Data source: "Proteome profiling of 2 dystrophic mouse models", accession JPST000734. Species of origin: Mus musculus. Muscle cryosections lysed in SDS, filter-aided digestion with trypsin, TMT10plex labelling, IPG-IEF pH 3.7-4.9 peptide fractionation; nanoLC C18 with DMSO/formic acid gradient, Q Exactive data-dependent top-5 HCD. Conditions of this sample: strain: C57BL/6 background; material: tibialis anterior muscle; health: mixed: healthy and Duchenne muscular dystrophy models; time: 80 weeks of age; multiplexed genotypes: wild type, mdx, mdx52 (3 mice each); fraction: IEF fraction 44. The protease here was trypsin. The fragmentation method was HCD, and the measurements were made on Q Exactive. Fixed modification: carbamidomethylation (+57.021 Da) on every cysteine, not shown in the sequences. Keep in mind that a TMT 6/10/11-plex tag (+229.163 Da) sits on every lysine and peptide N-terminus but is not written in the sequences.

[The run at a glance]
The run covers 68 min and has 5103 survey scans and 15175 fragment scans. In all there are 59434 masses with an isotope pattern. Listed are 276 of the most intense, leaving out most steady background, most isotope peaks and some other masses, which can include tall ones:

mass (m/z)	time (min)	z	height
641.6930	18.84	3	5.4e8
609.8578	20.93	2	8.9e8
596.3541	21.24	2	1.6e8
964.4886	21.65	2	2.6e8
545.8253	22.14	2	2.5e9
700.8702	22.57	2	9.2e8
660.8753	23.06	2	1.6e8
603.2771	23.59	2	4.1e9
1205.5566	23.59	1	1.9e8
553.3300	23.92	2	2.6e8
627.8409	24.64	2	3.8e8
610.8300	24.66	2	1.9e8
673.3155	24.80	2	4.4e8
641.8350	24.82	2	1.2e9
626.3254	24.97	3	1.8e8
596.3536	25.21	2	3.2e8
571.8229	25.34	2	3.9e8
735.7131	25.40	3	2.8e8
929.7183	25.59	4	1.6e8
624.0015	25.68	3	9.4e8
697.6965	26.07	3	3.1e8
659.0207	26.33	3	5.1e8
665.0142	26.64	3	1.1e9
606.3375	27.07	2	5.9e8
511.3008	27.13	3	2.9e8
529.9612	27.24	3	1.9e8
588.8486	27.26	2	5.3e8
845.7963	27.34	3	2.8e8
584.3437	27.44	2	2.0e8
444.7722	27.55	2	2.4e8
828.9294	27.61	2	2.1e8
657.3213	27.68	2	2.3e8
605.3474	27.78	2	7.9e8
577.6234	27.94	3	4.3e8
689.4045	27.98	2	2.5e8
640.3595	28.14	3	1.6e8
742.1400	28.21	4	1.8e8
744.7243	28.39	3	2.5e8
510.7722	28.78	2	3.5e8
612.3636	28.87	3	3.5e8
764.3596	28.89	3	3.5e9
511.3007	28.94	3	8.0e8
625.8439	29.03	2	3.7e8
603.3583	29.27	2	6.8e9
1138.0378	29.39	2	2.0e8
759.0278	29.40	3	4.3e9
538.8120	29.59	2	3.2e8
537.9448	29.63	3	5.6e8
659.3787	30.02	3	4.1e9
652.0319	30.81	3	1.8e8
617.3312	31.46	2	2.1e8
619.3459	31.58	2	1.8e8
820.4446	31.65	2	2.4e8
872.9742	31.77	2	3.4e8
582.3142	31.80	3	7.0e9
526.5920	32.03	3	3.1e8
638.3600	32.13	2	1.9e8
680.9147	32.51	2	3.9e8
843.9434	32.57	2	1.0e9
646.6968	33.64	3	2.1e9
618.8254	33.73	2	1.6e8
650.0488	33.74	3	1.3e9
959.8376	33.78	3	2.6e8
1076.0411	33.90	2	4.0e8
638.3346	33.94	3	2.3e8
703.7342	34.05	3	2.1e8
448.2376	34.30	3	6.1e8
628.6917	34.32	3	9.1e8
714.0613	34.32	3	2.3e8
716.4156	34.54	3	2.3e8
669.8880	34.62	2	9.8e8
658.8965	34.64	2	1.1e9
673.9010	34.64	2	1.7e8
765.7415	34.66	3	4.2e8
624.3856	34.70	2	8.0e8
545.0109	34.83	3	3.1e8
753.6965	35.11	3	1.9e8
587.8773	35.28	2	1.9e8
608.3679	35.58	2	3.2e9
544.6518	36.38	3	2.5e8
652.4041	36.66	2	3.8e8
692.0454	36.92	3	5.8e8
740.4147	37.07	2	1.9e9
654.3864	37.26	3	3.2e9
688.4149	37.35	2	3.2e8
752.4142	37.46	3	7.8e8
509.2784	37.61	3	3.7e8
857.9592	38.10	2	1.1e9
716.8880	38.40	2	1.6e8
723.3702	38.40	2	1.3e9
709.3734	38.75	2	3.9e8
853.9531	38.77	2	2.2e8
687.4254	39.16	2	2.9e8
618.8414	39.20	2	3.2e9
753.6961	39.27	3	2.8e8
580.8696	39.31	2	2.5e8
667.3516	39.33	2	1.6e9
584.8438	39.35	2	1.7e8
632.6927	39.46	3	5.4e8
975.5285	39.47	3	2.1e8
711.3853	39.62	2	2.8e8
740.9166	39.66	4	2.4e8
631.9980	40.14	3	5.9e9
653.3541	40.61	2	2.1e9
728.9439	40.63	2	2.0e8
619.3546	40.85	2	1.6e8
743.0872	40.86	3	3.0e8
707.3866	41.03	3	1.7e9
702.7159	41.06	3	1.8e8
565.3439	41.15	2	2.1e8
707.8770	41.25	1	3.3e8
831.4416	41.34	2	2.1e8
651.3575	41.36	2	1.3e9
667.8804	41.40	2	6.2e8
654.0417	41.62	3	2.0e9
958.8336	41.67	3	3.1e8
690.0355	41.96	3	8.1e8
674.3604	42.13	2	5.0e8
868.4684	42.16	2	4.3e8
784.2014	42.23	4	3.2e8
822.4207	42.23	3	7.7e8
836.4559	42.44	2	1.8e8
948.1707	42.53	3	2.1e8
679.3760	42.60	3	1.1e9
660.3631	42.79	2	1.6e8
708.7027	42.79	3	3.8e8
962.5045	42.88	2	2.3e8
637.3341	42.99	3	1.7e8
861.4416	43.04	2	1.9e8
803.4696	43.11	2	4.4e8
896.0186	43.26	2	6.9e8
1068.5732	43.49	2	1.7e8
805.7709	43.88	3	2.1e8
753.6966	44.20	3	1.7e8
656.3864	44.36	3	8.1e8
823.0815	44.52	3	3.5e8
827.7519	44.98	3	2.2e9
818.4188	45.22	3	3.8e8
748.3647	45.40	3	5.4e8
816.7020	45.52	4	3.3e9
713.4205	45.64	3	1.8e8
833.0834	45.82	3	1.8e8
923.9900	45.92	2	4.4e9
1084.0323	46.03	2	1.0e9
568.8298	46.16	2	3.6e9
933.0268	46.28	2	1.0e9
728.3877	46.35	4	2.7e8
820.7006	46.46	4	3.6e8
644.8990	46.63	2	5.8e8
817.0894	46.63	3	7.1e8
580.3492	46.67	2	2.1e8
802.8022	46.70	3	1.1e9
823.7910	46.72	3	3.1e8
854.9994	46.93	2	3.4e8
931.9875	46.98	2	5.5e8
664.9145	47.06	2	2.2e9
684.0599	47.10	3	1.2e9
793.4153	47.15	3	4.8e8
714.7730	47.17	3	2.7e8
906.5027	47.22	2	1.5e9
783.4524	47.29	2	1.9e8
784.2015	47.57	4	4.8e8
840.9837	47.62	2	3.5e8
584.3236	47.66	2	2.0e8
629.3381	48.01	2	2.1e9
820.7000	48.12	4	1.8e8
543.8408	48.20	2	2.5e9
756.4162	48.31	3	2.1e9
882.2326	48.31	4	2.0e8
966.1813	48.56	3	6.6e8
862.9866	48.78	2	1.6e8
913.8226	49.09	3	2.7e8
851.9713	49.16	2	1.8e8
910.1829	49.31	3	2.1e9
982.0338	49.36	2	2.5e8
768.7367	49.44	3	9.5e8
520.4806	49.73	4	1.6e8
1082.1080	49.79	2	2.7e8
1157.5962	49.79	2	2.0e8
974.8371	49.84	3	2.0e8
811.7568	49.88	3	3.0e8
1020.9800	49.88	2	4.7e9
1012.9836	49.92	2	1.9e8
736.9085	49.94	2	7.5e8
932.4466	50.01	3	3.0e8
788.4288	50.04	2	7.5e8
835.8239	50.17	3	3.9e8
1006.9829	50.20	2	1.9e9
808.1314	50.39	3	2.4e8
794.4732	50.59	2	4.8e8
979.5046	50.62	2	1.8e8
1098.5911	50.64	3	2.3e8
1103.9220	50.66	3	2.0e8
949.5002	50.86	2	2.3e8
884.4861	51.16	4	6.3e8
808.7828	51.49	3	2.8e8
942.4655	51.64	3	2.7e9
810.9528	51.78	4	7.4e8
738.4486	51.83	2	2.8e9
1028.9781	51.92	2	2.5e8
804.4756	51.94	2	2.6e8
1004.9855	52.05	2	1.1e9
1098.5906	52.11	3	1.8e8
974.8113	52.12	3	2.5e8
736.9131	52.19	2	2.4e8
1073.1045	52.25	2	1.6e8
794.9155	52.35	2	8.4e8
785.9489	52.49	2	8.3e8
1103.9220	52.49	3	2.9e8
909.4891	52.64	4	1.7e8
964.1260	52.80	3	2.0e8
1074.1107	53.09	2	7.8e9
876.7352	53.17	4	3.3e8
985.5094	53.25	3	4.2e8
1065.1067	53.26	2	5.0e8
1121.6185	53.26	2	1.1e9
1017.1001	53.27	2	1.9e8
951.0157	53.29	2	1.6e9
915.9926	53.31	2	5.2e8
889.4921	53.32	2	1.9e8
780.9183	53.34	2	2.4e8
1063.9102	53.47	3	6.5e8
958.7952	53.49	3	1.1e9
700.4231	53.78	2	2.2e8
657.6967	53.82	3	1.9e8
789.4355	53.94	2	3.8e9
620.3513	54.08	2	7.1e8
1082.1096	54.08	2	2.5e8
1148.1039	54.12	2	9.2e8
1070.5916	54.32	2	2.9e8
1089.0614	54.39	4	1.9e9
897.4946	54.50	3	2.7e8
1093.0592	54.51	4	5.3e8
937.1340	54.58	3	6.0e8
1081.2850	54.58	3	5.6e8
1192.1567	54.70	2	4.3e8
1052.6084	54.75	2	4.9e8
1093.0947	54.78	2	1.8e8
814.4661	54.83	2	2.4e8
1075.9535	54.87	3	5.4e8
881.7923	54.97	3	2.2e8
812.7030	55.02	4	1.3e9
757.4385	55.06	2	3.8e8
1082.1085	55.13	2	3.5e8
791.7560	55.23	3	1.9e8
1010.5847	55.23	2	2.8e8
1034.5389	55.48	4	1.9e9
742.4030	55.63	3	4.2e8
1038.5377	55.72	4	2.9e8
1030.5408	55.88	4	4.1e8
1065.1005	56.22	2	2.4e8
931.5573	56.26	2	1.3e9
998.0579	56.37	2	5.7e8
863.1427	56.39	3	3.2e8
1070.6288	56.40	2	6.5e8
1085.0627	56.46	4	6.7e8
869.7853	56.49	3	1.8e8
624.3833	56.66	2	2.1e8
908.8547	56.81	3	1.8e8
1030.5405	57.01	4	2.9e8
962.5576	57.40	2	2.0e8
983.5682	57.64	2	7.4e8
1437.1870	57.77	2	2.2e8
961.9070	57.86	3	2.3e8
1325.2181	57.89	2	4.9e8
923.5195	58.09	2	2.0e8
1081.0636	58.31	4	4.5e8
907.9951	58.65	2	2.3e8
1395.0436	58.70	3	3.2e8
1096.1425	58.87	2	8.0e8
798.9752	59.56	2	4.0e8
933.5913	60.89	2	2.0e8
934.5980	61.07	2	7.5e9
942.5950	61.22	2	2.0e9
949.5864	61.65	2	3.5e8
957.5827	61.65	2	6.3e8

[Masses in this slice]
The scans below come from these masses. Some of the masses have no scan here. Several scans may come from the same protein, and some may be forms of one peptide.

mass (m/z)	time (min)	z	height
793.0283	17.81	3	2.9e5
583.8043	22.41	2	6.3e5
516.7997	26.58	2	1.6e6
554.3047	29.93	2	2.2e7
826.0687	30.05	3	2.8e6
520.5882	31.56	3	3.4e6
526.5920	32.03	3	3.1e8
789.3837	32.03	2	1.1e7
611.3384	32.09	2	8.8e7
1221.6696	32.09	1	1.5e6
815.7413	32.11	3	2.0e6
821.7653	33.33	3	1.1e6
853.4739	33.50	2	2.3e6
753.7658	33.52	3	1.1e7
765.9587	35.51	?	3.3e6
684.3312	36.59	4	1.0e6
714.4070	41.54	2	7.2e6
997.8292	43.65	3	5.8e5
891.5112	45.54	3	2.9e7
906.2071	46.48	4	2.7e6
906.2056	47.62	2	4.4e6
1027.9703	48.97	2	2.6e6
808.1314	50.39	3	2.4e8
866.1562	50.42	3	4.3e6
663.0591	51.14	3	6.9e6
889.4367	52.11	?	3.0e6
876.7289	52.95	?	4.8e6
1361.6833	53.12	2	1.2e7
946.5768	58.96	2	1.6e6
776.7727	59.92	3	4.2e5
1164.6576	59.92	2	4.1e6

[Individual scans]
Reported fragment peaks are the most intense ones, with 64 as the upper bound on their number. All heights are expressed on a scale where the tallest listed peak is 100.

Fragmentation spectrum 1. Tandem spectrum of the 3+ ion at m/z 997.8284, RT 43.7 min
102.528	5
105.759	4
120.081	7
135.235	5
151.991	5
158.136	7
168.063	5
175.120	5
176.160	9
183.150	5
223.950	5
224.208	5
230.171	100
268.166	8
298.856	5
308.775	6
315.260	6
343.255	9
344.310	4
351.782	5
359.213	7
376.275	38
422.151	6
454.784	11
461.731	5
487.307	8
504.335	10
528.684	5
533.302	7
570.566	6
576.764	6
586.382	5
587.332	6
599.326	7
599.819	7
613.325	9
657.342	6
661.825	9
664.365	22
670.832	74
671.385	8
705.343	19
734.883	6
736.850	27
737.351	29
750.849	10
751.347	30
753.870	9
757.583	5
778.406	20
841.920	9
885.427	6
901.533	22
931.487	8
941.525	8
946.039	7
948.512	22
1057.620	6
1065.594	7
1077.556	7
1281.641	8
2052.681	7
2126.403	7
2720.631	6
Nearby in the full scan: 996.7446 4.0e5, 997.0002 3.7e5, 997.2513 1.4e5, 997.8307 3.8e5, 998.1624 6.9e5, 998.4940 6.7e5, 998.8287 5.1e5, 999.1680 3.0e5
What it could be:
#1 KEGYECDCPLGFEGLNCQK [0.99]
Identified fragments:
m/z 120.08: imm. F
m/z 230.17: intact tag
m/z 268.17: int. PLG
m/z 376.28: y1+
m/z 487.31: y2-NH3+
m/z 504.34: y2+
m/z 533.30: b5++
m/z 661.83: b7-H2O++
m/z 664.37: y3+
m/z 670.83: b7++
m/z 750.85: b8++
m/z 778.41: y4+
m/z 931.49: y6-NH3+
m/z 948.51: y6+
m/z 1065.59: b5+
m/z 1077.56: y7+
m/z 1281.64: y9+

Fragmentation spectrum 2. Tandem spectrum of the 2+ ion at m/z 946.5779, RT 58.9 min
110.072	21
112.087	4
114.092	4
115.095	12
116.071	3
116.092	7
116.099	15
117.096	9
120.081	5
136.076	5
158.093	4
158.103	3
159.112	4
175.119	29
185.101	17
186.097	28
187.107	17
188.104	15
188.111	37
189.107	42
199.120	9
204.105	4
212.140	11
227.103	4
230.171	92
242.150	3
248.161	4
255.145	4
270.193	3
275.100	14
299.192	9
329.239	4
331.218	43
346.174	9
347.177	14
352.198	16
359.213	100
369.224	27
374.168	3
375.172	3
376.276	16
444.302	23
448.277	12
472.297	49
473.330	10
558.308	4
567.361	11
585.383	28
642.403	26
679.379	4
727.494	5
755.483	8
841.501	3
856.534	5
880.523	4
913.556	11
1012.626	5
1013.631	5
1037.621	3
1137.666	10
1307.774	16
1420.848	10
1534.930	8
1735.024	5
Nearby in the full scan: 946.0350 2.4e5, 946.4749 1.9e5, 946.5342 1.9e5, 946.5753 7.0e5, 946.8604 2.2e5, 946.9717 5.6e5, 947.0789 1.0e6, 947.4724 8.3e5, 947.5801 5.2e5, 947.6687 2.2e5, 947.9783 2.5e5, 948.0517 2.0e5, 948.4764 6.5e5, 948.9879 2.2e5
What it could be:
#1 EILGLTGVALEVVPPR [0.99]
Identified fragments:
m/z 112.09: imm. R-NH3
m/z 158.09: y1-NH3+
m/z 175.12: y1+
m/z 230.17: intact tag
m/z 255.15: y2-NH3+
m/z 331.22: a1+
m/z 352.20: y3-NH3+
m/z 359.21: b1+
m/z 369.22: y3+
m/z 444.30: a2+
m/z 472.30: b2+
m/z 567.36: y5+
m/z 585.38: b3+
m/z 642.40: b4+
m/z 679.38: y6-NH3+
m/z 727.49: a5+
m/z 755.48: b5+
m/z 856.53: b6+
m/z 880.52: y8+
m/z 913.56: b7+
m/z 1012.63: b8+
m/z 1013.63: b8+ isotope
m/z 1137.67: y11+
m/z 1307.77: y13+
m/z 1420.85: y14+

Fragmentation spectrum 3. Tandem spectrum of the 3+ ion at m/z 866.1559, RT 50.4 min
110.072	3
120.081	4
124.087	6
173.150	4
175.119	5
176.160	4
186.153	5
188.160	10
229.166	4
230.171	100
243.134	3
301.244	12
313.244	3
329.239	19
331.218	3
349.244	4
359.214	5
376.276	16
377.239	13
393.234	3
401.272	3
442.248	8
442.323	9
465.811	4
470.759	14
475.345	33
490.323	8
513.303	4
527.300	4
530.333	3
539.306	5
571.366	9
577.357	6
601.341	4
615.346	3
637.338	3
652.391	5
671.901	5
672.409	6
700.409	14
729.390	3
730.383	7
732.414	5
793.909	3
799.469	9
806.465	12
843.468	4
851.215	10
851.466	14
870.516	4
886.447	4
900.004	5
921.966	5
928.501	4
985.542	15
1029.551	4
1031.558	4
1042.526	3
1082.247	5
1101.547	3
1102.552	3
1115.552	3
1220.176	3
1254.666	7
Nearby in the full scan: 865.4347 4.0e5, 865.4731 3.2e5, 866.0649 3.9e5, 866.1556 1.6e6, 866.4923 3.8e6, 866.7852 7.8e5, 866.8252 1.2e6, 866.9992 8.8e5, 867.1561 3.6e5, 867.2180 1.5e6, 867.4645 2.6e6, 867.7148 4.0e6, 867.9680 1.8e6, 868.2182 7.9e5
What it could be:
#1 VLEEVADKPQTEFLM[Dioxidation]K [0.90]
Identified fragments:
m/z 120.08: imm. F
m/z 230.17: intact tag
m/z 301.24: a1+
m/z 329.24: b1+
m/z 376.28: y1+
m/z 442.32: b2+
m/z 539.31: y2+
m/z 571.37: b3+
m/z 652.39: y3+
m/z 671.90: b8++
m/z 672.41: b8++ isotope
m/z 700.41: b4+
m/z 806.47: y9++
m/z 870.52: b6+
m/z 928.50: y5+
m/z 985.54: b7+
m/z 1029.55: y6+
m/z 1254.67: y8+

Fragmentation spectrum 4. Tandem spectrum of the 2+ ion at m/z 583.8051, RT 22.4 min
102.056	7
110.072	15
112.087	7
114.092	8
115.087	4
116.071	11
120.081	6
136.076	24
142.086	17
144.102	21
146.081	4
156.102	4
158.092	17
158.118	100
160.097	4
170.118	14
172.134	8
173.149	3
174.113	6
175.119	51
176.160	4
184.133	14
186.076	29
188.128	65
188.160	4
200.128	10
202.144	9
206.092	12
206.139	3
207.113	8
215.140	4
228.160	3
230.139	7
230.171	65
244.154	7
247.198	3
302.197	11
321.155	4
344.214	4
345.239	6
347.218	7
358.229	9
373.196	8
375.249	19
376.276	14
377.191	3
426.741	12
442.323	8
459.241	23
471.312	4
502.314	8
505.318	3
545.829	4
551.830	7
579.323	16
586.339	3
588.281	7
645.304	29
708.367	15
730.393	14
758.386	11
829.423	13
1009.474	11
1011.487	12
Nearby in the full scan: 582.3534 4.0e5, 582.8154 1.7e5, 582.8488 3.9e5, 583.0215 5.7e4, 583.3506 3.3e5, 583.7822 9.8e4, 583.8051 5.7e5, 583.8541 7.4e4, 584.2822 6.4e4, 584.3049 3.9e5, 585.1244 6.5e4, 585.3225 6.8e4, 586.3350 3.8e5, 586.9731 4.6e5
What it could be:
#1 NDEGIAYR [0.99]
Identified fragments:
m/z 102.06: imm. E
m/z 112.09: imm. R-NH3
m/z 136.08: imm. Y
m/z 158.09: y1-NH3+
m/z 175.12: y1+
m/z 230.17: intact tag
m/z 321.16: y2-NH3+
m/z 344.21: b1+
m/z 459.24: b2+
m/z 579.32: y5+
m/z 588.28: b3+
m/z 645.30: b4+
m/z 708.37: y6+
m/z 730.39: a5+
m/z 758.39: b5+
m/z 829.42: b6+

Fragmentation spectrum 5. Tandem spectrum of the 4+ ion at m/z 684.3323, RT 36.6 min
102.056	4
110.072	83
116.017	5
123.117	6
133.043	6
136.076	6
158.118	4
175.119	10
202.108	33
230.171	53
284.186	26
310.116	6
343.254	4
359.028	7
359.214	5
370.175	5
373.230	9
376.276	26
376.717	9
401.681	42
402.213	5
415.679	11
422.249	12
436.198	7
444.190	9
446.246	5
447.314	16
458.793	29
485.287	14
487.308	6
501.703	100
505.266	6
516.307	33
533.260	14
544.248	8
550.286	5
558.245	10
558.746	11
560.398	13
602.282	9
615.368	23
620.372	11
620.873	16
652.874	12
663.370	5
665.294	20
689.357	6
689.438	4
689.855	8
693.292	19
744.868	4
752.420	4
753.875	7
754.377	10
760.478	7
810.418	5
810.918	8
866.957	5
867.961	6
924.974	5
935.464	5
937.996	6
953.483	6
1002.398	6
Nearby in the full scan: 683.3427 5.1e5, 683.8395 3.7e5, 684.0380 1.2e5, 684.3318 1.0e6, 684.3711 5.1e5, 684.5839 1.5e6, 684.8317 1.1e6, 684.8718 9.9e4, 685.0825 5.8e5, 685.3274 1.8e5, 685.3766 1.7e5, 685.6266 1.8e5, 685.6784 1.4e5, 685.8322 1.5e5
What it could be: no peptide assigned

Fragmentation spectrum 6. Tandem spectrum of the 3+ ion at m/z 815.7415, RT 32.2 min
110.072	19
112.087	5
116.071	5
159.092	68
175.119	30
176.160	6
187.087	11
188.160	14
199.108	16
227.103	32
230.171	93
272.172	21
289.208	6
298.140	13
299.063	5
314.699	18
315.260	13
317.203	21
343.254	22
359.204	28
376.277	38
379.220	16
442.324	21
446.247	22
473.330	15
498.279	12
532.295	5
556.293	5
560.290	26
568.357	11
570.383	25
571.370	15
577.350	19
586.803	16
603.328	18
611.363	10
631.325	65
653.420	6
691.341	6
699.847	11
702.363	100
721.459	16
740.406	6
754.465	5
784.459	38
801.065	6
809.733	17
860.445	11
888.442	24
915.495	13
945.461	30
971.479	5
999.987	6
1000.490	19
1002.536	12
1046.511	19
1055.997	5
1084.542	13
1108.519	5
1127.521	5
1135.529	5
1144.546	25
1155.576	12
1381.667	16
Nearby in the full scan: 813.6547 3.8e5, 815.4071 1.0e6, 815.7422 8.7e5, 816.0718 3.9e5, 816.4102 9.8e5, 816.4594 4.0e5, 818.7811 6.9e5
What it could be:
#1 SEGGAAWGTPEASQEELRSPR isolated at M+1 [0.99]
Identified fragments:
m/z 112.09: imm. R-NH3
m/z 159.09: imm. W
m/z 175.12: y1+
m/z 199.11: int. TP
m/z 227.10: int. PE
m/z 230.17: intact tag
m/z 272.17: y2+
m/z 289.21: a1+
m/z 298.14: int. PEA
m/z 314.70: y5++
m/z 317.20: b1+
m/z 359.20: y3+
m/z 379.22: y6++
m/z 446.25: b2+
m/z 498.28: y4-NH3+
m/z 532.30: a4+
m/z 560.29: b4+
m/z 586.80: y10++
m/z 603.33: a5+
m/z 611.36: y5-NH3+
m/z 631.33: b5+
m/z 691.34: y12-NH3++
m/z 699.85: y12++
m/z 702.36: b6+
m/z 740.41: y6-NH3+
m/z 809.73: p-NH3+++
m/z 860.45: a7+
m/z 888.44: b7+
m/z 945.46: b8+
m/z 971.48: y18++
m/z 999.99: y19++
m/z 1000.49: y19++ isotope
m/z 1046.51: b9+
m/z 1056.00: y20-NH3++
m/z 1084.54: y9-NH3+
m/z 1155.58: y10-NH3+
m/z 1381.67: y12-NH3+

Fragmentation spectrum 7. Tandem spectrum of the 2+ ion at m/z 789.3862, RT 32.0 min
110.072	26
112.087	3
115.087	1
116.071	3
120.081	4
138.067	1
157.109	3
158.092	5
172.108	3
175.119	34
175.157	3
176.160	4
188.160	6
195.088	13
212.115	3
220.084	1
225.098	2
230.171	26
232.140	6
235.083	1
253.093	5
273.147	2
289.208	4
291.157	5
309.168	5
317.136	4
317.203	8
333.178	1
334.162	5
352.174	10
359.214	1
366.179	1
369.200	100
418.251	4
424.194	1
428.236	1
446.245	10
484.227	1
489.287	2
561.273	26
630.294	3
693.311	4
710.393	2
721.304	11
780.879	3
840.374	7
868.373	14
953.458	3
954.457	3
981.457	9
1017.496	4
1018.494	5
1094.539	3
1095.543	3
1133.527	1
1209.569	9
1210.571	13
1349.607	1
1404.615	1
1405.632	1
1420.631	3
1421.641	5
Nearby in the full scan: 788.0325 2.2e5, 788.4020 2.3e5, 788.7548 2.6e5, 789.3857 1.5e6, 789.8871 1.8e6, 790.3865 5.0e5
What it could be:
#1 SEDCFILDHGR [0.99]
Identified fragments:
m/z 110.07: imm. H
m/z 112.09: imm. R-NH3
m/z 120.08: imm. F
m/z 157.11: y1-H2O+
m/z 158.09: y1-NH3+
m/z 175.12: y1+
m/z 195.09: int. HG
m/z 225.10: int. DH-CO
m/z 230.17: intact tag
m/z 232.14: y2+
m/z 253.09: int. DH
m/z 289.21: a1+
m/z 317.20: b1+
m/z 352.17: y3-NH3+
m/z 366.18: int. LDH
m/z 369.20: y3+
m/z 418.25: a2+
m/z 428.24: b2-H2O+
m/z 446.25: b2+
m/z 484.23: y4+
m/z 561.27: b3+
m/z 693.31: a4+
m/z 710.39: y6+
m/z 721.30: b4+
m/z 840.37: a5+
m/z 868.37: b5+
m/z 953.46: a6+
m/z 954.46: a6+ isotope
m/z 981.46: b6+
m/z 1017.50: y8+
m/z 1094.54: b7+
m/z 1095.54: b7+ isotope
m/z 1209.57: b8+
m/z 1210.57: b8+ isotope

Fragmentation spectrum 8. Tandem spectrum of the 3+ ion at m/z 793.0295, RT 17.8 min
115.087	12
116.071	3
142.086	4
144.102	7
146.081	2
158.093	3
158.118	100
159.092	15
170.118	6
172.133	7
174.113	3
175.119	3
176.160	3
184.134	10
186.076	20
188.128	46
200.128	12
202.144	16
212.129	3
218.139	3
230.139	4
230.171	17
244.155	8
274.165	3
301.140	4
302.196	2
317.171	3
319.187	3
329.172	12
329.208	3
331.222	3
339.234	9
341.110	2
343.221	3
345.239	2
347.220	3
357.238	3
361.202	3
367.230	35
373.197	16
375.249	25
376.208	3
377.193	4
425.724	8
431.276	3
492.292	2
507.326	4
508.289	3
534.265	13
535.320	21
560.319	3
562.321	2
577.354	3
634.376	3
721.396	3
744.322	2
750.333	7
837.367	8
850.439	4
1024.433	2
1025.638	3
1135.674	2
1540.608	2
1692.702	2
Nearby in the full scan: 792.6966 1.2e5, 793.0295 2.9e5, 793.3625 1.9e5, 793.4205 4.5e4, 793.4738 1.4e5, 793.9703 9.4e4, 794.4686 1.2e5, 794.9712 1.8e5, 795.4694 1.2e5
What it could be:
#1 HPAWESRSGDGESSEGGSSAR isolated at M+2 [0.80]
Identified fragments:
m/z 158.09: y1-NH3+
m/z 159.09: imm. W
m/z 175.12: y1+
m/z 230.17: intact tag
m/z 339.23: a1+
m/z 361.20: b4++
m/z 367.23: b1+
m/z 425.72: b5++
m/z 507.33: a3+
m/z 534.27: y6+
m/z 535.32: b3+
m/z 721.40: b4+
m/z 750.33: y8+
m/z 837.37: y9+
m/z 850.44: b5+

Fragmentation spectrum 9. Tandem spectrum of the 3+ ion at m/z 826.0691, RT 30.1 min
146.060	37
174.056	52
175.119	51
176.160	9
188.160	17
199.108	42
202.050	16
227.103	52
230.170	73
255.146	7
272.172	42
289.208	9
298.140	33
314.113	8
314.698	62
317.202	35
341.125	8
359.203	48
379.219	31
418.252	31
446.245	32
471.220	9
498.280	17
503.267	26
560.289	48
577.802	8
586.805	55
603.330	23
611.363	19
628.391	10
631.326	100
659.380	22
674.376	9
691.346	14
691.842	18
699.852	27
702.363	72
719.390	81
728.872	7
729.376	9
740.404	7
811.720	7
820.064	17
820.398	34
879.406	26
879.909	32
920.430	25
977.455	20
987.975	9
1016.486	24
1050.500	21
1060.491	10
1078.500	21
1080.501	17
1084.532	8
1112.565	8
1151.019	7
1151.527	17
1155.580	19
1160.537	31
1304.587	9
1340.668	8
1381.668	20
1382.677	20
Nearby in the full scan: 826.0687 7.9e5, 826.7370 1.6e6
What it could be:
#1 SEGGAAW[Dioxidation]GTPEASQEELRSPR [0.90]
Identified fragments:
m/z 175.12: y1+
m/z 199.11: int. TP
m/z 227.10: int. PE
m/z 230.17: intact tag
m/z 255.15: y2-NH3+
m/z 272.17: y2+
m/z 289.21: a1+
m/z 298.14: int. PEA
m/z 314.70: y5++
m/z 317.20: b1+
m/z 359.20: y3+
m/z 379.22: y6++
m/z 418.25: a2+
m/z 446.25: b2+
m/z 498.28: y4-NH3+
m/z 503.27: b3+
m/z 560.29: b4+
m/z 577.80: y10-H2O++
m/z 586.81: y10++
m/z 603.33: a5+
m/z 611.36: y5-NH3+
m/z 628.39: y5+
m/z 631.33: b5+
m/z 691.35: y12-NH3++
m/z 691.84: y12-NH3++ isotope
m/z 699.85: y12++
m/z 702.36: b6+
m/z 740.40: y6-NH3+
m/z 820.06: p-H2O+++
m/z 820.40: p-NH3+++
m/z 879.41: y15-NH3++
m/z 879.91: y15-NH3++ isotope
m/z 920.43: b7+
m/z 977.46: b8+
m/z 1050.50: b18-H2O++
m/z 1060.49: b9-H2O+
m/z 1078.50: b9+
m/z 1080.50: y20++
m/z 1084.53: y9-NH3+
m/z 1155.58: y10-NH3+
m/z 1304.59: b11+
m/z 1381.67: y12-NH3+
m/z 1382.68: y12-NH3+ isotope

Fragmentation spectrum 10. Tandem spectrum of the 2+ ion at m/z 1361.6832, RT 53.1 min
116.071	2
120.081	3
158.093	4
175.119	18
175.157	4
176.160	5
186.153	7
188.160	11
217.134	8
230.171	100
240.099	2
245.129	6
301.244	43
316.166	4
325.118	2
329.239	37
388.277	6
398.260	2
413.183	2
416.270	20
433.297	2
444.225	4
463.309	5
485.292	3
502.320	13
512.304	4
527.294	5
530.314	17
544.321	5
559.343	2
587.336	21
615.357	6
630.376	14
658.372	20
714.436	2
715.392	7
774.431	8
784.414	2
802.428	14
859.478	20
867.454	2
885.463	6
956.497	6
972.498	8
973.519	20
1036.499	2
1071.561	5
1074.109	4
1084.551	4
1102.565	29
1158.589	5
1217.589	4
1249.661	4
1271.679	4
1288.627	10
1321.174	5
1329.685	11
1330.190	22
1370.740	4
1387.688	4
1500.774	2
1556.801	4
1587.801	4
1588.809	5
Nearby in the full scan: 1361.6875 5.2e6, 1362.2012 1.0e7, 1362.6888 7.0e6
What it could be:
#1 VSNGAGSM[Oxidation]SVSLVADENPFAQGALR [0.90]
Identified fragments:
m/z 120.08: imm. F
m/z 158.09: y1-NH3+
m/z 175.12: y1+
m/z 217.13: int. PF-CO
m/z 230.17: intact tag
m/z 245.13: int. PF
m/z 301.24: a1+
m/z 316.17: int. PFA
m/z 329.24: b1+
m/z 388.28: a2+
m/z 398.26: b2-H2O+
m/z 416.27: b2+
m/z 444.23: int. PFAQ
m/z 502.32: a3+
m/z 512.30: b3-H2O+
m/z 527.29: y5-NH3+
m/z 530.31: b3+
m/z 544.32: y5+
m/z 559.34: a4+
m/z 587.34: b4+
m/z 615.36: y6+
m/z 630.38: a5+
m/z 658.37: b5+
m/z 715.39: b6+
m/z 774.43: a7+
m/z 784.41: b7-H2O+
m/z 802.43: b7+
m/z 859.48: y8+
m/z 885.46: b8-CH4SO+
m/z 956.50: y9-NH3+
m/z 972.50: b9-CH4SO+
m/z 973.52: y9+
m/z 1036.50: b9+
m/z 1071.56: b10-CH4SO+
m/z 1084.55: y10-H2O+
m/z 1102.57: y10+
m/z 1158.59: b11-CH4SO+
m/z 1217.59: y11+
m/z 1271.68: b12-CH4SO+
m/z 1288.63: y12+
m/z 1329.69: p-CH4SO++
m/z 1330.19: p-CH4SO++ isotope
m/z 1370.74: b13-CH4SO+
m/z 1387.69: y13+
m/z 1500.77: y14+
m/z 1556.80: b15-CH4SO+
m/z 1587.80: y15+
m/z 1588.81: y15+ isotope

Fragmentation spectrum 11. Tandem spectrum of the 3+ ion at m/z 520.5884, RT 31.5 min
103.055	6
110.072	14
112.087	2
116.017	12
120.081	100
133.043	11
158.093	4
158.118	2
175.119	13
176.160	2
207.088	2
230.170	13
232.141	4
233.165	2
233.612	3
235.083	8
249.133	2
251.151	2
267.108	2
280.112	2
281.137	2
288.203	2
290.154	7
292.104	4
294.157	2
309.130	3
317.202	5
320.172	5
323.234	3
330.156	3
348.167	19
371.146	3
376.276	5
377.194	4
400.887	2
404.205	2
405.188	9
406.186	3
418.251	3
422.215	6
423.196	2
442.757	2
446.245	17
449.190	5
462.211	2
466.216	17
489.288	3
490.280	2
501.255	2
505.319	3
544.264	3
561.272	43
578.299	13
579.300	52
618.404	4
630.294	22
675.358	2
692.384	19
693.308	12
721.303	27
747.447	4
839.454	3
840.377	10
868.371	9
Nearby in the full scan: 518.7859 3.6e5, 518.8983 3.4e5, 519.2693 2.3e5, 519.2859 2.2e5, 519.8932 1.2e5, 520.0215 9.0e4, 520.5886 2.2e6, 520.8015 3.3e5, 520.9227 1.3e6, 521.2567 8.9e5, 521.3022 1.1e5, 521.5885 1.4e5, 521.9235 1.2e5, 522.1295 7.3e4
Against scan 7, the neutral mass is about 18.01 Da lighter. Recurring here: scan 7's b1+, b2+, b3+, b4+, b5+, y1+ and y2+. Moved by the same mass: scan 7's y4+ to 466.22, y6+ to 692.38.
What it could be:
#1 SEDCFILD[Dehydrated]HGR [0.85]
Identified fragments:
m/z 110.07: imm. H
m/z 112.09: imm. R-NH3
m/z 120.08: imm. F
m/z 133.04: imm. C(cam)
m/z 158.09: y1-NH3+
m/z 175.12: y1+
m/z 207.09: int. D[Dehydrated]H-CO
m/z 230.17: intact tag
m/z 232.14: y2+
m/z 233.61: y4++
m/z 235.08: int. D[Dehydrated]H
m/z 290.15: y5++
m/z 292.10: int. D[Dehydrated]HG
m/z 317.20: b1+
m/z 348.17: int. LD[Dehydrated]H
m/z 405.19: int. LD[Dehydrated]HG
m/z 418.25: a2+
m/z 446.25: b2+
m/z 449.19: y4-NH3+
m/z 466.22: y4+
m/z 561.27: b3+
m/z 579.30: y5+
m/z 675.36: y6-NH3+
m/z 692.38: y6+
m/z 693.31: a4+
m/z 721.30: b4+
m/z 839.45: y7+
m/z 840.38: a5+
m/z 868.37: b5+

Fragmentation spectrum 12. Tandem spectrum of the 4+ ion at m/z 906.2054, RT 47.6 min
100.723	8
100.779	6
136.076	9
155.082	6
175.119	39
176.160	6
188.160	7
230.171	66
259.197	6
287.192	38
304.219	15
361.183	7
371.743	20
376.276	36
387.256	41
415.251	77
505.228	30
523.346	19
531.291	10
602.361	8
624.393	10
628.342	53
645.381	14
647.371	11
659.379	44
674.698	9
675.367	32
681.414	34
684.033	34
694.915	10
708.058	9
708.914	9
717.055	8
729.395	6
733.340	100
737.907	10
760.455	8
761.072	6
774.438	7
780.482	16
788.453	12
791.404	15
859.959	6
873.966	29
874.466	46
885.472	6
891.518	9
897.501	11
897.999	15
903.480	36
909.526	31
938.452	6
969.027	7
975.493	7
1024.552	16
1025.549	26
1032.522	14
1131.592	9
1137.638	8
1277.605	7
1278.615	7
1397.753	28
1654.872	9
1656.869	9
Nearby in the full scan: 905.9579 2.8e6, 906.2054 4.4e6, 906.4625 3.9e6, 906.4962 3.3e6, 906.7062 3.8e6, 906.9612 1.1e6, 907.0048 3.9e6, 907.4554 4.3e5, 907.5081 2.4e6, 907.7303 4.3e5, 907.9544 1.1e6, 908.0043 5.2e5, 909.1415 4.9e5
What it could be:
#1 CDIDIRKDLYANNVMSGGTTM[Oxidation]YPGIADR isolated at M+1 [0.65]
#2 CDIDIRKDLYANNVM[Oxidation]SGGTTMYPGIADR isolated at M+1 [0.25]
The site of the modification is ambiguous.
Identified fragments (first sequence):
m/z 136.08: imm. Y
m/z 175.12: y1+
m/z 230.17: intact tag
m/z 361.18: y3+
m/z 505.23: b2+
m/z 531.29: y5+
m/z 628.34: y6+
m/z 684.03: b13+++
m/z 717.06: b14+++
m/z 729.40: b8-NH3++
m/z 733.34: b4+
m/z 737.91: b8++
m/z 791.40: y7+
m/z 975.49: y9-CH4SO+
m/z 1025.55: b13++
m/z 1131.59: b15-H2O++

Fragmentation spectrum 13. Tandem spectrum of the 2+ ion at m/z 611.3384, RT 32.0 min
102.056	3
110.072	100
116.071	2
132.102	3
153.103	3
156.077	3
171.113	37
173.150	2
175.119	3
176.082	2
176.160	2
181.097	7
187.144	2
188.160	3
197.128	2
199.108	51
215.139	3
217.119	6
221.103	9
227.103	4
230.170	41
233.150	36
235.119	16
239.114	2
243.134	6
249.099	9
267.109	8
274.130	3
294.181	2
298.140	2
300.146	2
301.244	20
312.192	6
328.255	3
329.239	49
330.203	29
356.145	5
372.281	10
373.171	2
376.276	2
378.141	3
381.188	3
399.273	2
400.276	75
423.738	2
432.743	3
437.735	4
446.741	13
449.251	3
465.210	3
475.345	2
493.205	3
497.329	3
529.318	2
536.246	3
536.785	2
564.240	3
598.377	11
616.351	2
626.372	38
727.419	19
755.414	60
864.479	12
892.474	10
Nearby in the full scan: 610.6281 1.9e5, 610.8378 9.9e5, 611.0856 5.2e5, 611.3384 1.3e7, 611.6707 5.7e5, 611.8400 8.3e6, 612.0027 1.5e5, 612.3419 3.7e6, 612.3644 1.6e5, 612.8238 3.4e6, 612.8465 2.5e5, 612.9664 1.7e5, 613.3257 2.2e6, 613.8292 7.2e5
What it could be:
#1 VAPEEHPTL [0.99]
Identified fragments:
m/z 102.06: imm. E
m/z 110.07: imm. H
m/z 132.10: y1+
m/z 171.11: int. PT-CO
m/z 181.10: int. PT-H2O
m/z 199.11: int. PT
m/z 215.14: y2-H2O+
m/z 227.10: int. PE
m/z 230.17: intact tag
m/z 233.15: y2+
m/z 235.12: int. HP
m/z 239.11: int. EH-CO
m/z 249.10: int. EH-H2O
m/z 267.11: int. EH
m/z 298.14: int. APE
m/z 301.24: a1+
m/z 312.19: y3-H2O+
m/z 329.24: b1+
m/z 330.20: y3+
m/z 356.15: int. PEE
m/z 372.28: a2+
m/z 400.28: b2+
m/z 437.74: b6-H2O++
m/z 446.74: b6++
m/z 449.25: y4-H2O+
m/z 465.21: int. EHPT
m/z 493.21: int. PEEH
m/z 497.33: b3+
m/z 536.79: b8-H2O++
m/z 598.38: a4+
m/z 626.37: b4+
m/z 727.42: a5+
m/z 755.41: b5+
m/z 864.48: a6+
m/z 892.47: b6+

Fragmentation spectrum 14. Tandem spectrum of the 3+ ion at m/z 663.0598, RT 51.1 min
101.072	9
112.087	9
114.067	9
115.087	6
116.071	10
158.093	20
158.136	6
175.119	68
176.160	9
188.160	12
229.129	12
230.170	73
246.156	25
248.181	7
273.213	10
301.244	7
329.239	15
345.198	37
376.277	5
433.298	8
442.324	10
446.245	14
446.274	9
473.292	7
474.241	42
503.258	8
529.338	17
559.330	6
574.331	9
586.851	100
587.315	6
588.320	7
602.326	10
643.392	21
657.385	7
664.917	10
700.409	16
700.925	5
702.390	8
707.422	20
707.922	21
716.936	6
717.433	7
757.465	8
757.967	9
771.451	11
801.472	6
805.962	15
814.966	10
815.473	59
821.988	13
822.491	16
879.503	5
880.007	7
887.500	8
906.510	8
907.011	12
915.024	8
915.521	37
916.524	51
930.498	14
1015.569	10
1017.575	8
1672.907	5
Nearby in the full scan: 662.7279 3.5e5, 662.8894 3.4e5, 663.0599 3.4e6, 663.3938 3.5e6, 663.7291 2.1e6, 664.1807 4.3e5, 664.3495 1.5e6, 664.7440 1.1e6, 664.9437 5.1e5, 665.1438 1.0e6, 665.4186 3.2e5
What it could be:
#1 DELLKDLQQSIAR [0.99]
Identified fragments:
m/z 101.07: imm. Q
m/z 112.09: imm. R-NH3
m/z 158.09: y1-NH3+
m/z 175.12: y1+
m/z 229.13: y2-NH3+
m/z 230.17: intact tag
m/z 246.16: y2+
m/z 345.20: b1+
m/z 446.25: a2+
m/z 446.27: y4+
m/z 473.29: int. KD
m/z 474.24: b2+
m/z 529.34: b5++
m/z 559.33: a3+
m/z 574.33: y5+
m/z 586.85: b6++
m/z 643.39: b7++
m/z 657.39: p-NH3+++
m/z 700.41: b4+
m/z 700.93: y10++
m/z 702.39: y6+
m/z 707.42: b8++
m/z 707.92: b8++ isotope
m/z 757.47: y11++
m/z 757.97: y11++ isotope
m/z 771.45: b9++
m/z 805.96: b10-H2O++
m/z 814.97: b10++
m/z 815.47: y7+
m/z 821.99: y12++
m/z 822.49: y12++ isotope
m/z 930.50: y8+

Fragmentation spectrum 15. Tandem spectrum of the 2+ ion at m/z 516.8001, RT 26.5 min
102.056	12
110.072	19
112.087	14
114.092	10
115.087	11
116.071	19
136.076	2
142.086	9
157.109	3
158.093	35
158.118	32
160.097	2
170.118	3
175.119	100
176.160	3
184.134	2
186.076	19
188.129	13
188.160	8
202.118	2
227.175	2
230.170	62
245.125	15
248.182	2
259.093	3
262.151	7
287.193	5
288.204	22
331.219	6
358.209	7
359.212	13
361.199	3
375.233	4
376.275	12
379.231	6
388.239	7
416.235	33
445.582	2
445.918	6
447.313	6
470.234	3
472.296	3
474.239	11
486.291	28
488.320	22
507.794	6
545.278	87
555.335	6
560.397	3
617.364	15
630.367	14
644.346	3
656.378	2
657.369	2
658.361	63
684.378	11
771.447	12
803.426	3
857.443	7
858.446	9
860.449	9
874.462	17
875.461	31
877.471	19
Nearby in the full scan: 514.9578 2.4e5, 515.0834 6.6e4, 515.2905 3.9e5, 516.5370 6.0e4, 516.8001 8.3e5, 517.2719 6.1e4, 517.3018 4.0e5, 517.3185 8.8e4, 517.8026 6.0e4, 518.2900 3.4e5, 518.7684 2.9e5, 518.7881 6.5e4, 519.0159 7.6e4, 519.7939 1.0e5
What it could be:
#1 GEEILSR [0.98]
Identified fragments:
m/z 102.06: imm. E
m/z 112.09: imm. R-NH3
m/z 157.11: y1-H2O+
m/z 158.09: y1-NH3+
m/z 175.12: y1+
m/z 227.18: int. IL
m/z 230.17: intact tag
m/z 245.13: y2-NH3+
m/z 259.09: int. EE
m/z 262.15: y2+
m/z 287.19: b1+
m/z 358.21: y3-NH3+
m/z 375.23: y3+
m/z 388.24: a2+
m/z 416.24: b2+
m/z 488.32: y4+
m/z 507.79: p-H2O++
m/z 545.28: b3+
m/z 617.36: y5+
m/z 630.37: a4+
m/z 658.36: b4+
m/z 771.45: b5+

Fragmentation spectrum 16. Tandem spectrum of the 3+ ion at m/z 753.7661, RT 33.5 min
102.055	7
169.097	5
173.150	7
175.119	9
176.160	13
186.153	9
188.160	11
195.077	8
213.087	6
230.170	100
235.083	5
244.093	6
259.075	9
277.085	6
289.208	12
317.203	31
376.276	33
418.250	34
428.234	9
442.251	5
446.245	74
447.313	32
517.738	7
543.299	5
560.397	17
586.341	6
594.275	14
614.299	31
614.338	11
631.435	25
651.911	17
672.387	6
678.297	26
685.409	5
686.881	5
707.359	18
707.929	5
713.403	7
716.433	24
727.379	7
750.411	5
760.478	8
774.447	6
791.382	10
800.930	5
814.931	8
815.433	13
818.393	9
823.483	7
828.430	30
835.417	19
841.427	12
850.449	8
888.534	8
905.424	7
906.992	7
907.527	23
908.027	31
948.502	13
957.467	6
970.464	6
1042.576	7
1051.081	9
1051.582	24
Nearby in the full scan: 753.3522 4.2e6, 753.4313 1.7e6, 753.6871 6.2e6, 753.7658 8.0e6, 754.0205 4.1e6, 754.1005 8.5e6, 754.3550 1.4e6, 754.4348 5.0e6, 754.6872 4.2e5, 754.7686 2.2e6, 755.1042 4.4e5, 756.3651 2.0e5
What it could be:
#1 SEPAVDEGKQEALAK [0.99]
Identified fragments:
m/z 102.06: imm. E
m/z 169.10: int. PA
m/z 230.17: intact tag
m/z 289.21: a1+
m/z 317.20: b1+
m/z 376.28: y1+
m/z 418.25: a2+
m/z 428.23: b2-H2O+
m/z 446.25: b2+
m/z 447.31: y2+
m/z 543.30: b3+
m/z 560.40: y3+
m/z 586.34: a4+
m/z 614.34: b4+
m/z 631.44: y4+
m/z 651.91: y8++
m/z 672.39: int. EGKQ
m/z 685.41: a5+
m/z 713.40: b5+
m/z 716.43: y9++
m/z 750.41: b10++
m/z 760.48: y5+
m/z 814.93: b11++
m/z 815.43: b11++ isotope
m/z 823.48: y11++
m/z 828.43: b6+
m/z 850.45: b12++
m/z 888.53: y6+
m/z 906.99: b13++
m/z 907.53: y13++
m/z 908.03: y13++ isotope
m/z 957.47: b7+

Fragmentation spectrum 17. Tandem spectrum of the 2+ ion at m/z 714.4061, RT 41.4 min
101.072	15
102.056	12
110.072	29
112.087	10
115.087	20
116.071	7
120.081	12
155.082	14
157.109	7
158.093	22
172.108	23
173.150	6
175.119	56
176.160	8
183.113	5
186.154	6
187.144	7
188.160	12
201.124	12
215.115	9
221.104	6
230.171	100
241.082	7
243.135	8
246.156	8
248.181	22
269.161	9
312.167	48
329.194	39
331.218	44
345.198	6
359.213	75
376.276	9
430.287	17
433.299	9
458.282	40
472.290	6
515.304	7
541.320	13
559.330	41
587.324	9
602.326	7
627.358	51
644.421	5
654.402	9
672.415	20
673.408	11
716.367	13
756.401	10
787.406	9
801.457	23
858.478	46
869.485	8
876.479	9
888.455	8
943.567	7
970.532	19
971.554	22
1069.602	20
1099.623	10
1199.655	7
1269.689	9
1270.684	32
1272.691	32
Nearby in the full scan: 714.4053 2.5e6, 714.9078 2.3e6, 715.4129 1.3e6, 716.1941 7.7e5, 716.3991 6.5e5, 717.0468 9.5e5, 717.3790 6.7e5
What it could be:
#1 EVTIEGLQPGR [0.99]
Identified fragments:
m/z 101.07: imm. Q
m/z 102.06: imm. E
m/z 112.09: imm. R-NH3
m/z 155.08: int. PG
m/z 157.11: y1-H2O+
m/z 158.09: y1-NH3+
m/z 175.12: y1+
m/z 183.11: int. VT-H2O
m/z 201.12: int. VT
m/z 215.12: y2-NH3+
m/z 230.17: intact tag
m/z 243.14: int. IE
m/z 312.17: y3-NH3+
m/z 329.19: y3+
m/z 331.22: a1+
m/z 359.21: b1+
m/z 430.29: a2+
m/z 458.28: b2+
m/z 541.32: b3-H2O+
m/z 559.33: b3+
m/z 627.36: y6+
m/z 644.42: a4+
m/z 654.40: b4-H2O+
m/z 672.42: b4+
m/z 756.40: y7+
m/z 801.46: b5+
m/z 858.48: b6+
m/z 869.49: y8+
m/z 943.57: a7+
m/z 970.53: y9+
m/z 971.55: b7+
m/z 1069.60: y10+
m/z 1099.62: b8+

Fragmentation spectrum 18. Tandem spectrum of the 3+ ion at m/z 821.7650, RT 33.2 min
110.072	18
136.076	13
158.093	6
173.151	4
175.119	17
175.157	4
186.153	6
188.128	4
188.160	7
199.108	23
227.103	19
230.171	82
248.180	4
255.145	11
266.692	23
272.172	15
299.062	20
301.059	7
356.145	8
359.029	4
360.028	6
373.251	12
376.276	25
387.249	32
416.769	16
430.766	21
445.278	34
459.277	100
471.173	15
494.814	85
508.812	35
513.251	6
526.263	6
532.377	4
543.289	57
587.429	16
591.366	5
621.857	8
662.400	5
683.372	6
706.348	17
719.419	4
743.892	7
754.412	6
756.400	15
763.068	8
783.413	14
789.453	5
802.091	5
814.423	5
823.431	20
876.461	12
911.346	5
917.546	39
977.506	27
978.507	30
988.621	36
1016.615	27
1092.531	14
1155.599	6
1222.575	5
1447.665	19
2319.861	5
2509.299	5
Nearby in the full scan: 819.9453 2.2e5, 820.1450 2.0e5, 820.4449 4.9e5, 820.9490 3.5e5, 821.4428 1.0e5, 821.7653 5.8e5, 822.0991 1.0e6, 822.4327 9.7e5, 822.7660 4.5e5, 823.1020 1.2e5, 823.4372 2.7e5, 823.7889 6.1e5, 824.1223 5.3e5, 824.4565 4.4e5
What it could be:
#1 KGESGVPEEDTGLYPSSPR [0.99]
Identified fragments:
m/z 136.08: imm. Y
m/z 158.09: y1-NH3+
m/z 175.12: y1+
m/z 199.11: int. PE-CO
m/z 227.10: int. PE
m/z 230.17: intact tag
m/z 255.15: y2-NH3+
m/z 272.17: y2+
m/z 356.15: int. PEE
m/z 387.25: b3++
m/z 430.77: b4++
m/z 459.28: b5++
m/z 471.17: int. PEED
m/z 508.81: b6++
m/z 526.26: y5-NH3+
m/z 543.29: y5+
m/z 587.43: b1+
m/z 621.86: b8++
m/z 706.35: y6+
m/z 743.89: b10++
m/z 814.42: b12-NH3++
m/z 876.46: y8+
m/z 917.55: b5+
m/z 977.51: y9+
m/z 978.51: y9+ isotope
m/z 988.62: a6+
m/z 1016.62: b6+
m/z 1092.53: y10+
m/z 1447.67: y13+

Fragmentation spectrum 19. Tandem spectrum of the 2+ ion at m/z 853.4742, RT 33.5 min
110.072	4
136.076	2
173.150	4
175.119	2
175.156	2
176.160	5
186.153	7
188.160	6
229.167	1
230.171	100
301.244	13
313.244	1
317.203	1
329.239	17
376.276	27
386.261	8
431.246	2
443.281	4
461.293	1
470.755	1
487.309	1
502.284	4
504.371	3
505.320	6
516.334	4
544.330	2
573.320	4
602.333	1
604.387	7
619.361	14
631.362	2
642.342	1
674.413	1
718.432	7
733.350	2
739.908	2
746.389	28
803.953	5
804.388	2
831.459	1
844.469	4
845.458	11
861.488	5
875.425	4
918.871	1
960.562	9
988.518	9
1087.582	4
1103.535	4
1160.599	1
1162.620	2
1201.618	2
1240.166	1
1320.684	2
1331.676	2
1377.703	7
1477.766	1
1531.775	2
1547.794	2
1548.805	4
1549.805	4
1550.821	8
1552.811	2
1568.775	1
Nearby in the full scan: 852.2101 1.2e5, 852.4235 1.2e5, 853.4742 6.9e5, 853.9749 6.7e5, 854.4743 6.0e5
What it could be:
#1 VGGTSDVE[Methyl]VNEK [0.90]
Identified fragments:
m/z 230.17: intact tag
m/z 301.24: a1+
m/z 329.24: b1+
m/z 376.28: y1+
m/z 386.26: b2+
m/z 443.28: b3+
m/z 487.31: y2-H2O+
m/z 505.32: y2+
m/z 516.33: a4+
m/z 544.33: b4+
m/z 602.33: y3-NH3+
m/z 619.36: y3+
m/z 631.36: b5+
m/z 718.43: y4+
m/z 746.39: b6+
m/z 844.47: p-H2O++
m/z 845.46: b7+
m/z 861.49: y5+
m/z 960.56: y6+
m/z 988.52: b8+
m/z 1087.58: b9+
m/z 1162.62: y8+
m/z 1201.62: b10+
m/z 1320.68: y10+
m/z 1377.70: y11+

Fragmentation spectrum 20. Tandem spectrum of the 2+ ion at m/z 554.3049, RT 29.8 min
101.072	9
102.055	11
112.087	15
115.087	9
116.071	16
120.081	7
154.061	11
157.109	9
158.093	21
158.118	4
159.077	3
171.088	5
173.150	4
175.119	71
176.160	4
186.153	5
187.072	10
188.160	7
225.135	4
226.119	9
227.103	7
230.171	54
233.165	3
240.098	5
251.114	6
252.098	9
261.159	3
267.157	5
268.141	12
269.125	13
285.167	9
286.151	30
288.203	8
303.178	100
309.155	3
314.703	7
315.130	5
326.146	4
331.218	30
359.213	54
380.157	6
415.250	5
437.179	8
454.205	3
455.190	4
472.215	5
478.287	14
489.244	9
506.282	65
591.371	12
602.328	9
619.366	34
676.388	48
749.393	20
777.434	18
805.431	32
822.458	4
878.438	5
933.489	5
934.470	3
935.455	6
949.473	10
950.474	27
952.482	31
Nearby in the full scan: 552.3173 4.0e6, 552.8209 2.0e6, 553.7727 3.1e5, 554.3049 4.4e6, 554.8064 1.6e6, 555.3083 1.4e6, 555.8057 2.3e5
What it could be:
#1 EFLGEQR [0.99]
Identified fragments:
m/z 101.07: imm. Q
m/z 102.06: imm. E
m/z 112.09: imm. R-NH3
m/z 120.08: imm. F
m/z 157.11: y1-H2O+
m/z 158.09: y1-NH3+
m/z 159.08: int. GE-CO
m/z 175.12: y1+
m/z 187.07: int. GE
m/z 230.17: intact tag
m/z 233.17: int. FL-CO
m/z 261.16: int. FL
m/z 285.17: y2-H2O+
m/z 286.15: y2-NH3+
m/z 303.18: y2+
m/z 315.13: int. GEQ
m/z 331.22: a1+
m/z 359.21: b1+
m/z 472.22: y4-NH3+
m/z 478.29: a2+
m/z 489.24: y4+
m/z 506.28: b2+
m/z 591.37: a3+
m/z 602.33: y5+
m/z 619.37: b3+
m/z 676.39: b4+
m/z 749.39: y6+
m/z 777.43: a5+
m/z 805.43: b5+
m/z 933.49: b6+

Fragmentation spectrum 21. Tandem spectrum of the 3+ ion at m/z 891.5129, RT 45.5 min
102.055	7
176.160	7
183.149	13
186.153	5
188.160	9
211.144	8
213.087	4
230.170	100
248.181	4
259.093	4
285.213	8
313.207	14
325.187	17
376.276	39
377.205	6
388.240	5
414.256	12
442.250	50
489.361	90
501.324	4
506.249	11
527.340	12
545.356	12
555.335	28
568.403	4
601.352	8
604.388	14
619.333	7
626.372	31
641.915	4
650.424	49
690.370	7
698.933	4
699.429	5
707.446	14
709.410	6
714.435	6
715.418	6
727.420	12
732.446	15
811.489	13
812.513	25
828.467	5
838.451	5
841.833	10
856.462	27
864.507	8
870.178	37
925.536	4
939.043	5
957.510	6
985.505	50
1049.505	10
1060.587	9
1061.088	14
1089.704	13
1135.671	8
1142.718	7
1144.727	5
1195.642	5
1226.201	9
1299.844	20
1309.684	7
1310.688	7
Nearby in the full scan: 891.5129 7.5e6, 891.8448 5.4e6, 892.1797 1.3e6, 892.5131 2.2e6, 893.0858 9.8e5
What it could be:
#1 M[Oxidation]EIATEEPLNPIKQDIK [0.99]
Identified fragments:
m/z 102.06: imm. E
m/z 230.17: intact tag
m/z 325.19: int. PLN
m/z 376.28: y1+
m/z 377.21: b1+
m/z 442.25: b2-CH4SO+
m/z 489.36: y2+
m/z 506.25: b2+
m/z 545.36: y5++
m/z 555.34: b3-CH4SO+
m/z 568.40: int. PIK
m/z 601.35: int. KQD
m/z 604.39: y3+
m/z 619.33: b3+
m/z 626.37: b4-CH4SO+
m/z 641.92: y7-NH3++
m/z 650.42: y7++
m/z 690.37: b4+
m/z 698.93: y8-NH3++
m/z 699.43: y8-NH3++ isotope
m/z 707.45: y8++
m/z 714.44: y4-H2O+
m/z 715.42: y4-NH3+
m/z 727.42: b5-CH4SO+
m/z 732.45: y4+
m/z 811.49: int. PIKQD
m/z 812.51: y10++
m/z 856.46: b6-CH4SO+
m/z 870.18: p-CH4SO+++
m/z 985.51: b7-CH4SO+
m/z 1049.51: b7+
m/z 1089.70: y5+
m/z 1195.64: b9-CH4SO+
m/z 1299.84: y7+
m/z 1309.68: b10-CH4SO+
m/z 1310.69: b10-CH4SO+ isotope

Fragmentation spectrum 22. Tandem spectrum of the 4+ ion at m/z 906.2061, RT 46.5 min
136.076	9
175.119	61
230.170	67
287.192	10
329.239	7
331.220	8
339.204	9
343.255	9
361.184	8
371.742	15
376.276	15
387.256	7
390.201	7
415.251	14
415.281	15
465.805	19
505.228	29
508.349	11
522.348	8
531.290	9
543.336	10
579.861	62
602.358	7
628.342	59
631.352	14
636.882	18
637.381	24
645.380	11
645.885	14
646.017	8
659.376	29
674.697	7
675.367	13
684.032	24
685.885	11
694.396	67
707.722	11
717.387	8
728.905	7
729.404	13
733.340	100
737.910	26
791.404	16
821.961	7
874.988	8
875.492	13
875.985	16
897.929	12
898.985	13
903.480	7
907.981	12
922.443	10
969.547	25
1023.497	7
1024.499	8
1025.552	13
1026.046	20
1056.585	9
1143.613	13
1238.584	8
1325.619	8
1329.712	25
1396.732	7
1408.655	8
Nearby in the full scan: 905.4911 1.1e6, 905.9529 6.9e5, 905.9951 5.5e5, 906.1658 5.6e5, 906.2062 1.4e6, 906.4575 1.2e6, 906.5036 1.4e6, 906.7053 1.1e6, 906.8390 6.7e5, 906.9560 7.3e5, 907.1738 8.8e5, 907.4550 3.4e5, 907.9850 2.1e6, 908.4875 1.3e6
What it could be:
#1 CDIDIRKDLYANNVM[Oxidation]SGGTTMYPGIADR isolated at M+1 [0.95]
Identified fragments:
m/z 136.08: imm. Y
m/z 175.12: y1+
m/z 230.17: intact tag
m/z 339.20: int. PGIA
m/z 361.18: y3+
m/z 390.20: b1+
m/z 505.23: b2+
m/z 531.29: y5+
m/z 628.34: y6+
m/z 646.02: b12+++
m/z 684.03: b13+++
m/z 728.91: b8-H2O++
m/z 729.40: b8-H2O++ isotope
m/z 733.34: b4+
m/z 737.91: b8++
m/z 791.40: y7+
m/z 875.99: b10++
m/z 922.44: y8+
m/z 1023.50: y9+
m/z 1024.50: y9+ isotope
m/z 1025.55: b13++
m/z 1026.05: b13++ isotope
m/z 1238.58: y12+
m/z 1325.62: y13+
m/z 1408.66: y14-CH4SO+

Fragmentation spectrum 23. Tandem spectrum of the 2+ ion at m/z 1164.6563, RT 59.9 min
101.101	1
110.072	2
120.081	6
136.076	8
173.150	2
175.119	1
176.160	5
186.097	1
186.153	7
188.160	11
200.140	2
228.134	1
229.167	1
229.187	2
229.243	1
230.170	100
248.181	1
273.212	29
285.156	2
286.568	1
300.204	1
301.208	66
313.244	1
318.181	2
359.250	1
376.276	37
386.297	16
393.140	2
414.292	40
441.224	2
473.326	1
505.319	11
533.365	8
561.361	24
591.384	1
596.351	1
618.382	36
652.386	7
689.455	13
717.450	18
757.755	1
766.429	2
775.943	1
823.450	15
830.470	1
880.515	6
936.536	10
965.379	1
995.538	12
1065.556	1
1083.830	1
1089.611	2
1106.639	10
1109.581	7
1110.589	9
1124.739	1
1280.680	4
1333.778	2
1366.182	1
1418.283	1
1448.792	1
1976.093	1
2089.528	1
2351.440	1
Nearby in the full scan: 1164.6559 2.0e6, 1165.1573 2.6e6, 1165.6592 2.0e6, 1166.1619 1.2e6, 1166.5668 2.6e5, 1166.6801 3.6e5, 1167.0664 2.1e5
What it could be:
#1 ALFGVYDNIGILGNFEK [0.99]
Identified fragments:
m/z 120.08: imm. F
m/z 136.08: imm. Y
m/z 200.14: int. NI-CO
m/z 228.13: int. NI
m/z 230.17: intact tag
m/z 273.21: a1+
m/z 285.16: int. NIG
m/z 301.21: b1+
m/z 318.18: int. LFG
m/z 359.25: y1-NH3+
m/z 376.28: y1+
m/z 386.30: a2+
m/z 393.14: int. YDN
m/z 414.29: b2+
m/z 505.32: y2+
m/z 533.37: a3+
m/z 561.36: b3+
m/z 618.38: b4+
m/z 652.39: y3+
m/z 689.46: a5+
m/z 717.45: b5+
m/z 766.43: y4+
m/z 823.45: y5+
m/z 880.52: b6+
m/z 936.54: y6+
m/z 995.54: b7+
m/z 1089.61: y8-NH3+
m/z 1106.64: y8+
m/z 1109.58: b8+
m/z 1110.59: b8+ isotope
m/z 1333.78: y10+
m/z 1448.79: y11+

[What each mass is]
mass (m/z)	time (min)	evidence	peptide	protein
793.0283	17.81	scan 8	HPAWESRSGDGESSEGGSSAR isolated at M+2 (uncertain)	Speg, if the peptide is right
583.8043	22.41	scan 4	NDEGIAYR	Prdx2
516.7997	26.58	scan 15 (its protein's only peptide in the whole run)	GEEILSR	Icam1 (rests on one peptide)
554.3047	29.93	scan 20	EFLGEQR	Speg
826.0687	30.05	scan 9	SEGGAAW[Dioxidation]GTPEASQEELRSPR	Speg
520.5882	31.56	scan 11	SEDCFILD[Dehydrated]HGR	Gsn
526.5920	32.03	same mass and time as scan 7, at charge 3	SEDCFILDHGR	Gsn
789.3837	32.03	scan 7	SEDCFILDHGR	Gsn
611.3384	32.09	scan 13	VAPEEHPTL	Acta1 (or a close relative)
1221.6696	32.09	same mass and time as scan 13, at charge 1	VAPEEHPTL	Acta1 (or a close relative)
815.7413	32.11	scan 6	SEGGAAWGTPEASQEELRSPR isolated at M+1	Speg
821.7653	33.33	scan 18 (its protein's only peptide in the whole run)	KGESGVPEEDTGLYPSSPR	Lysmd1 (rests on one peptide)
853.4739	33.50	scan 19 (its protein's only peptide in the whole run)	VGGTSDVE[Methyl]VNEK	Hspd1 (rests on one peptide)
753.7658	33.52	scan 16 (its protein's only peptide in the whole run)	SEPAVDEGKQEALAK	Alpk3 (rests on one peptide)
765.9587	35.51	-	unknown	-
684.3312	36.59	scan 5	unknown	-
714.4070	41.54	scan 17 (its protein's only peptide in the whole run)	EVTIEGLQPGR	Tnxb (rests on one peptide)
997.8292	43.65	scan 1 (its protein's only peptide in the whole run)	KEGYECDCPLGFEGLNCQK	Egflam (rests on one peptide)
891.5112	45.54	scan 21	M[Oxidation]EIATEEPLNPIKQDIK	Ppa2
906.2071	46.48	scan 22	CDIDIRKDLYANNVM[Oxidation]SGGTTMYPGIADR isolated at M+1	Acta1
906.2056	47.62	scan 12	CDIDIRKDLYANNVMSGGTTM[Oxidation]YPGIADR isolated at M+1 (site uncertain)	Acta1
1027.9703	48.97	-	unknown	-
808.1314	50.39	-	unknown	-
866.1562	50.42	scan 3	VLEEVADKPQTEFLM[Dioxidation]K	Trim72
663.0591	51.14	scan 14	DELLKDLQQSIAR	Pdcd6ip
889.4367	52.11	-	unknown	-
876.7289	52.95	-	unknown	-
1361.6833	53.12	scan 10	VSNGAGSM[Oxidation]SVSLVADENPFAQGALR	Gsn
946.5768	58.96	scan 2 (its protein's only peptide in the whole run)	EILGLTGVALEVVPPR	Uncharacterized protein (Q9D927) (rests on one peptide)
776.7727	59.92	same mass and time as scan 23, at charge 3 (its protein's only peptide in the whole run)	ALFGVYDNIGILGNFEK	Mrpl51 (rests on one peptide)
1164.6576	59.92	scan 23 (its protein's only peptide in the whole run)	ALFGVYDNIGILGNFEK	Mrpl51 (rests on one peptide)

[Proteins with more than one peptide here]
- Scans 6, 9 and 20: 2 peptides of Striated muscle-specific serine/threonine-protein kinase (Speg, Q62407). These scans cover residues 445-465 and 3235-3241 of its 3262 residues. Scan 8 may belong here too.
- Scans 7, 10 and 11: 2 peptides of Gelsolin (Gsn, P13020). These scans cover residues 301-336 of its 780 residues.
- Scans 12, 13 and 22: 2 peptides of Actin, alpha skeletal muscle (Acta1, P68134). These scans cover residues 98-106 and 287-314 of its 377 residues. 1 of the peptides could also come from a close relative.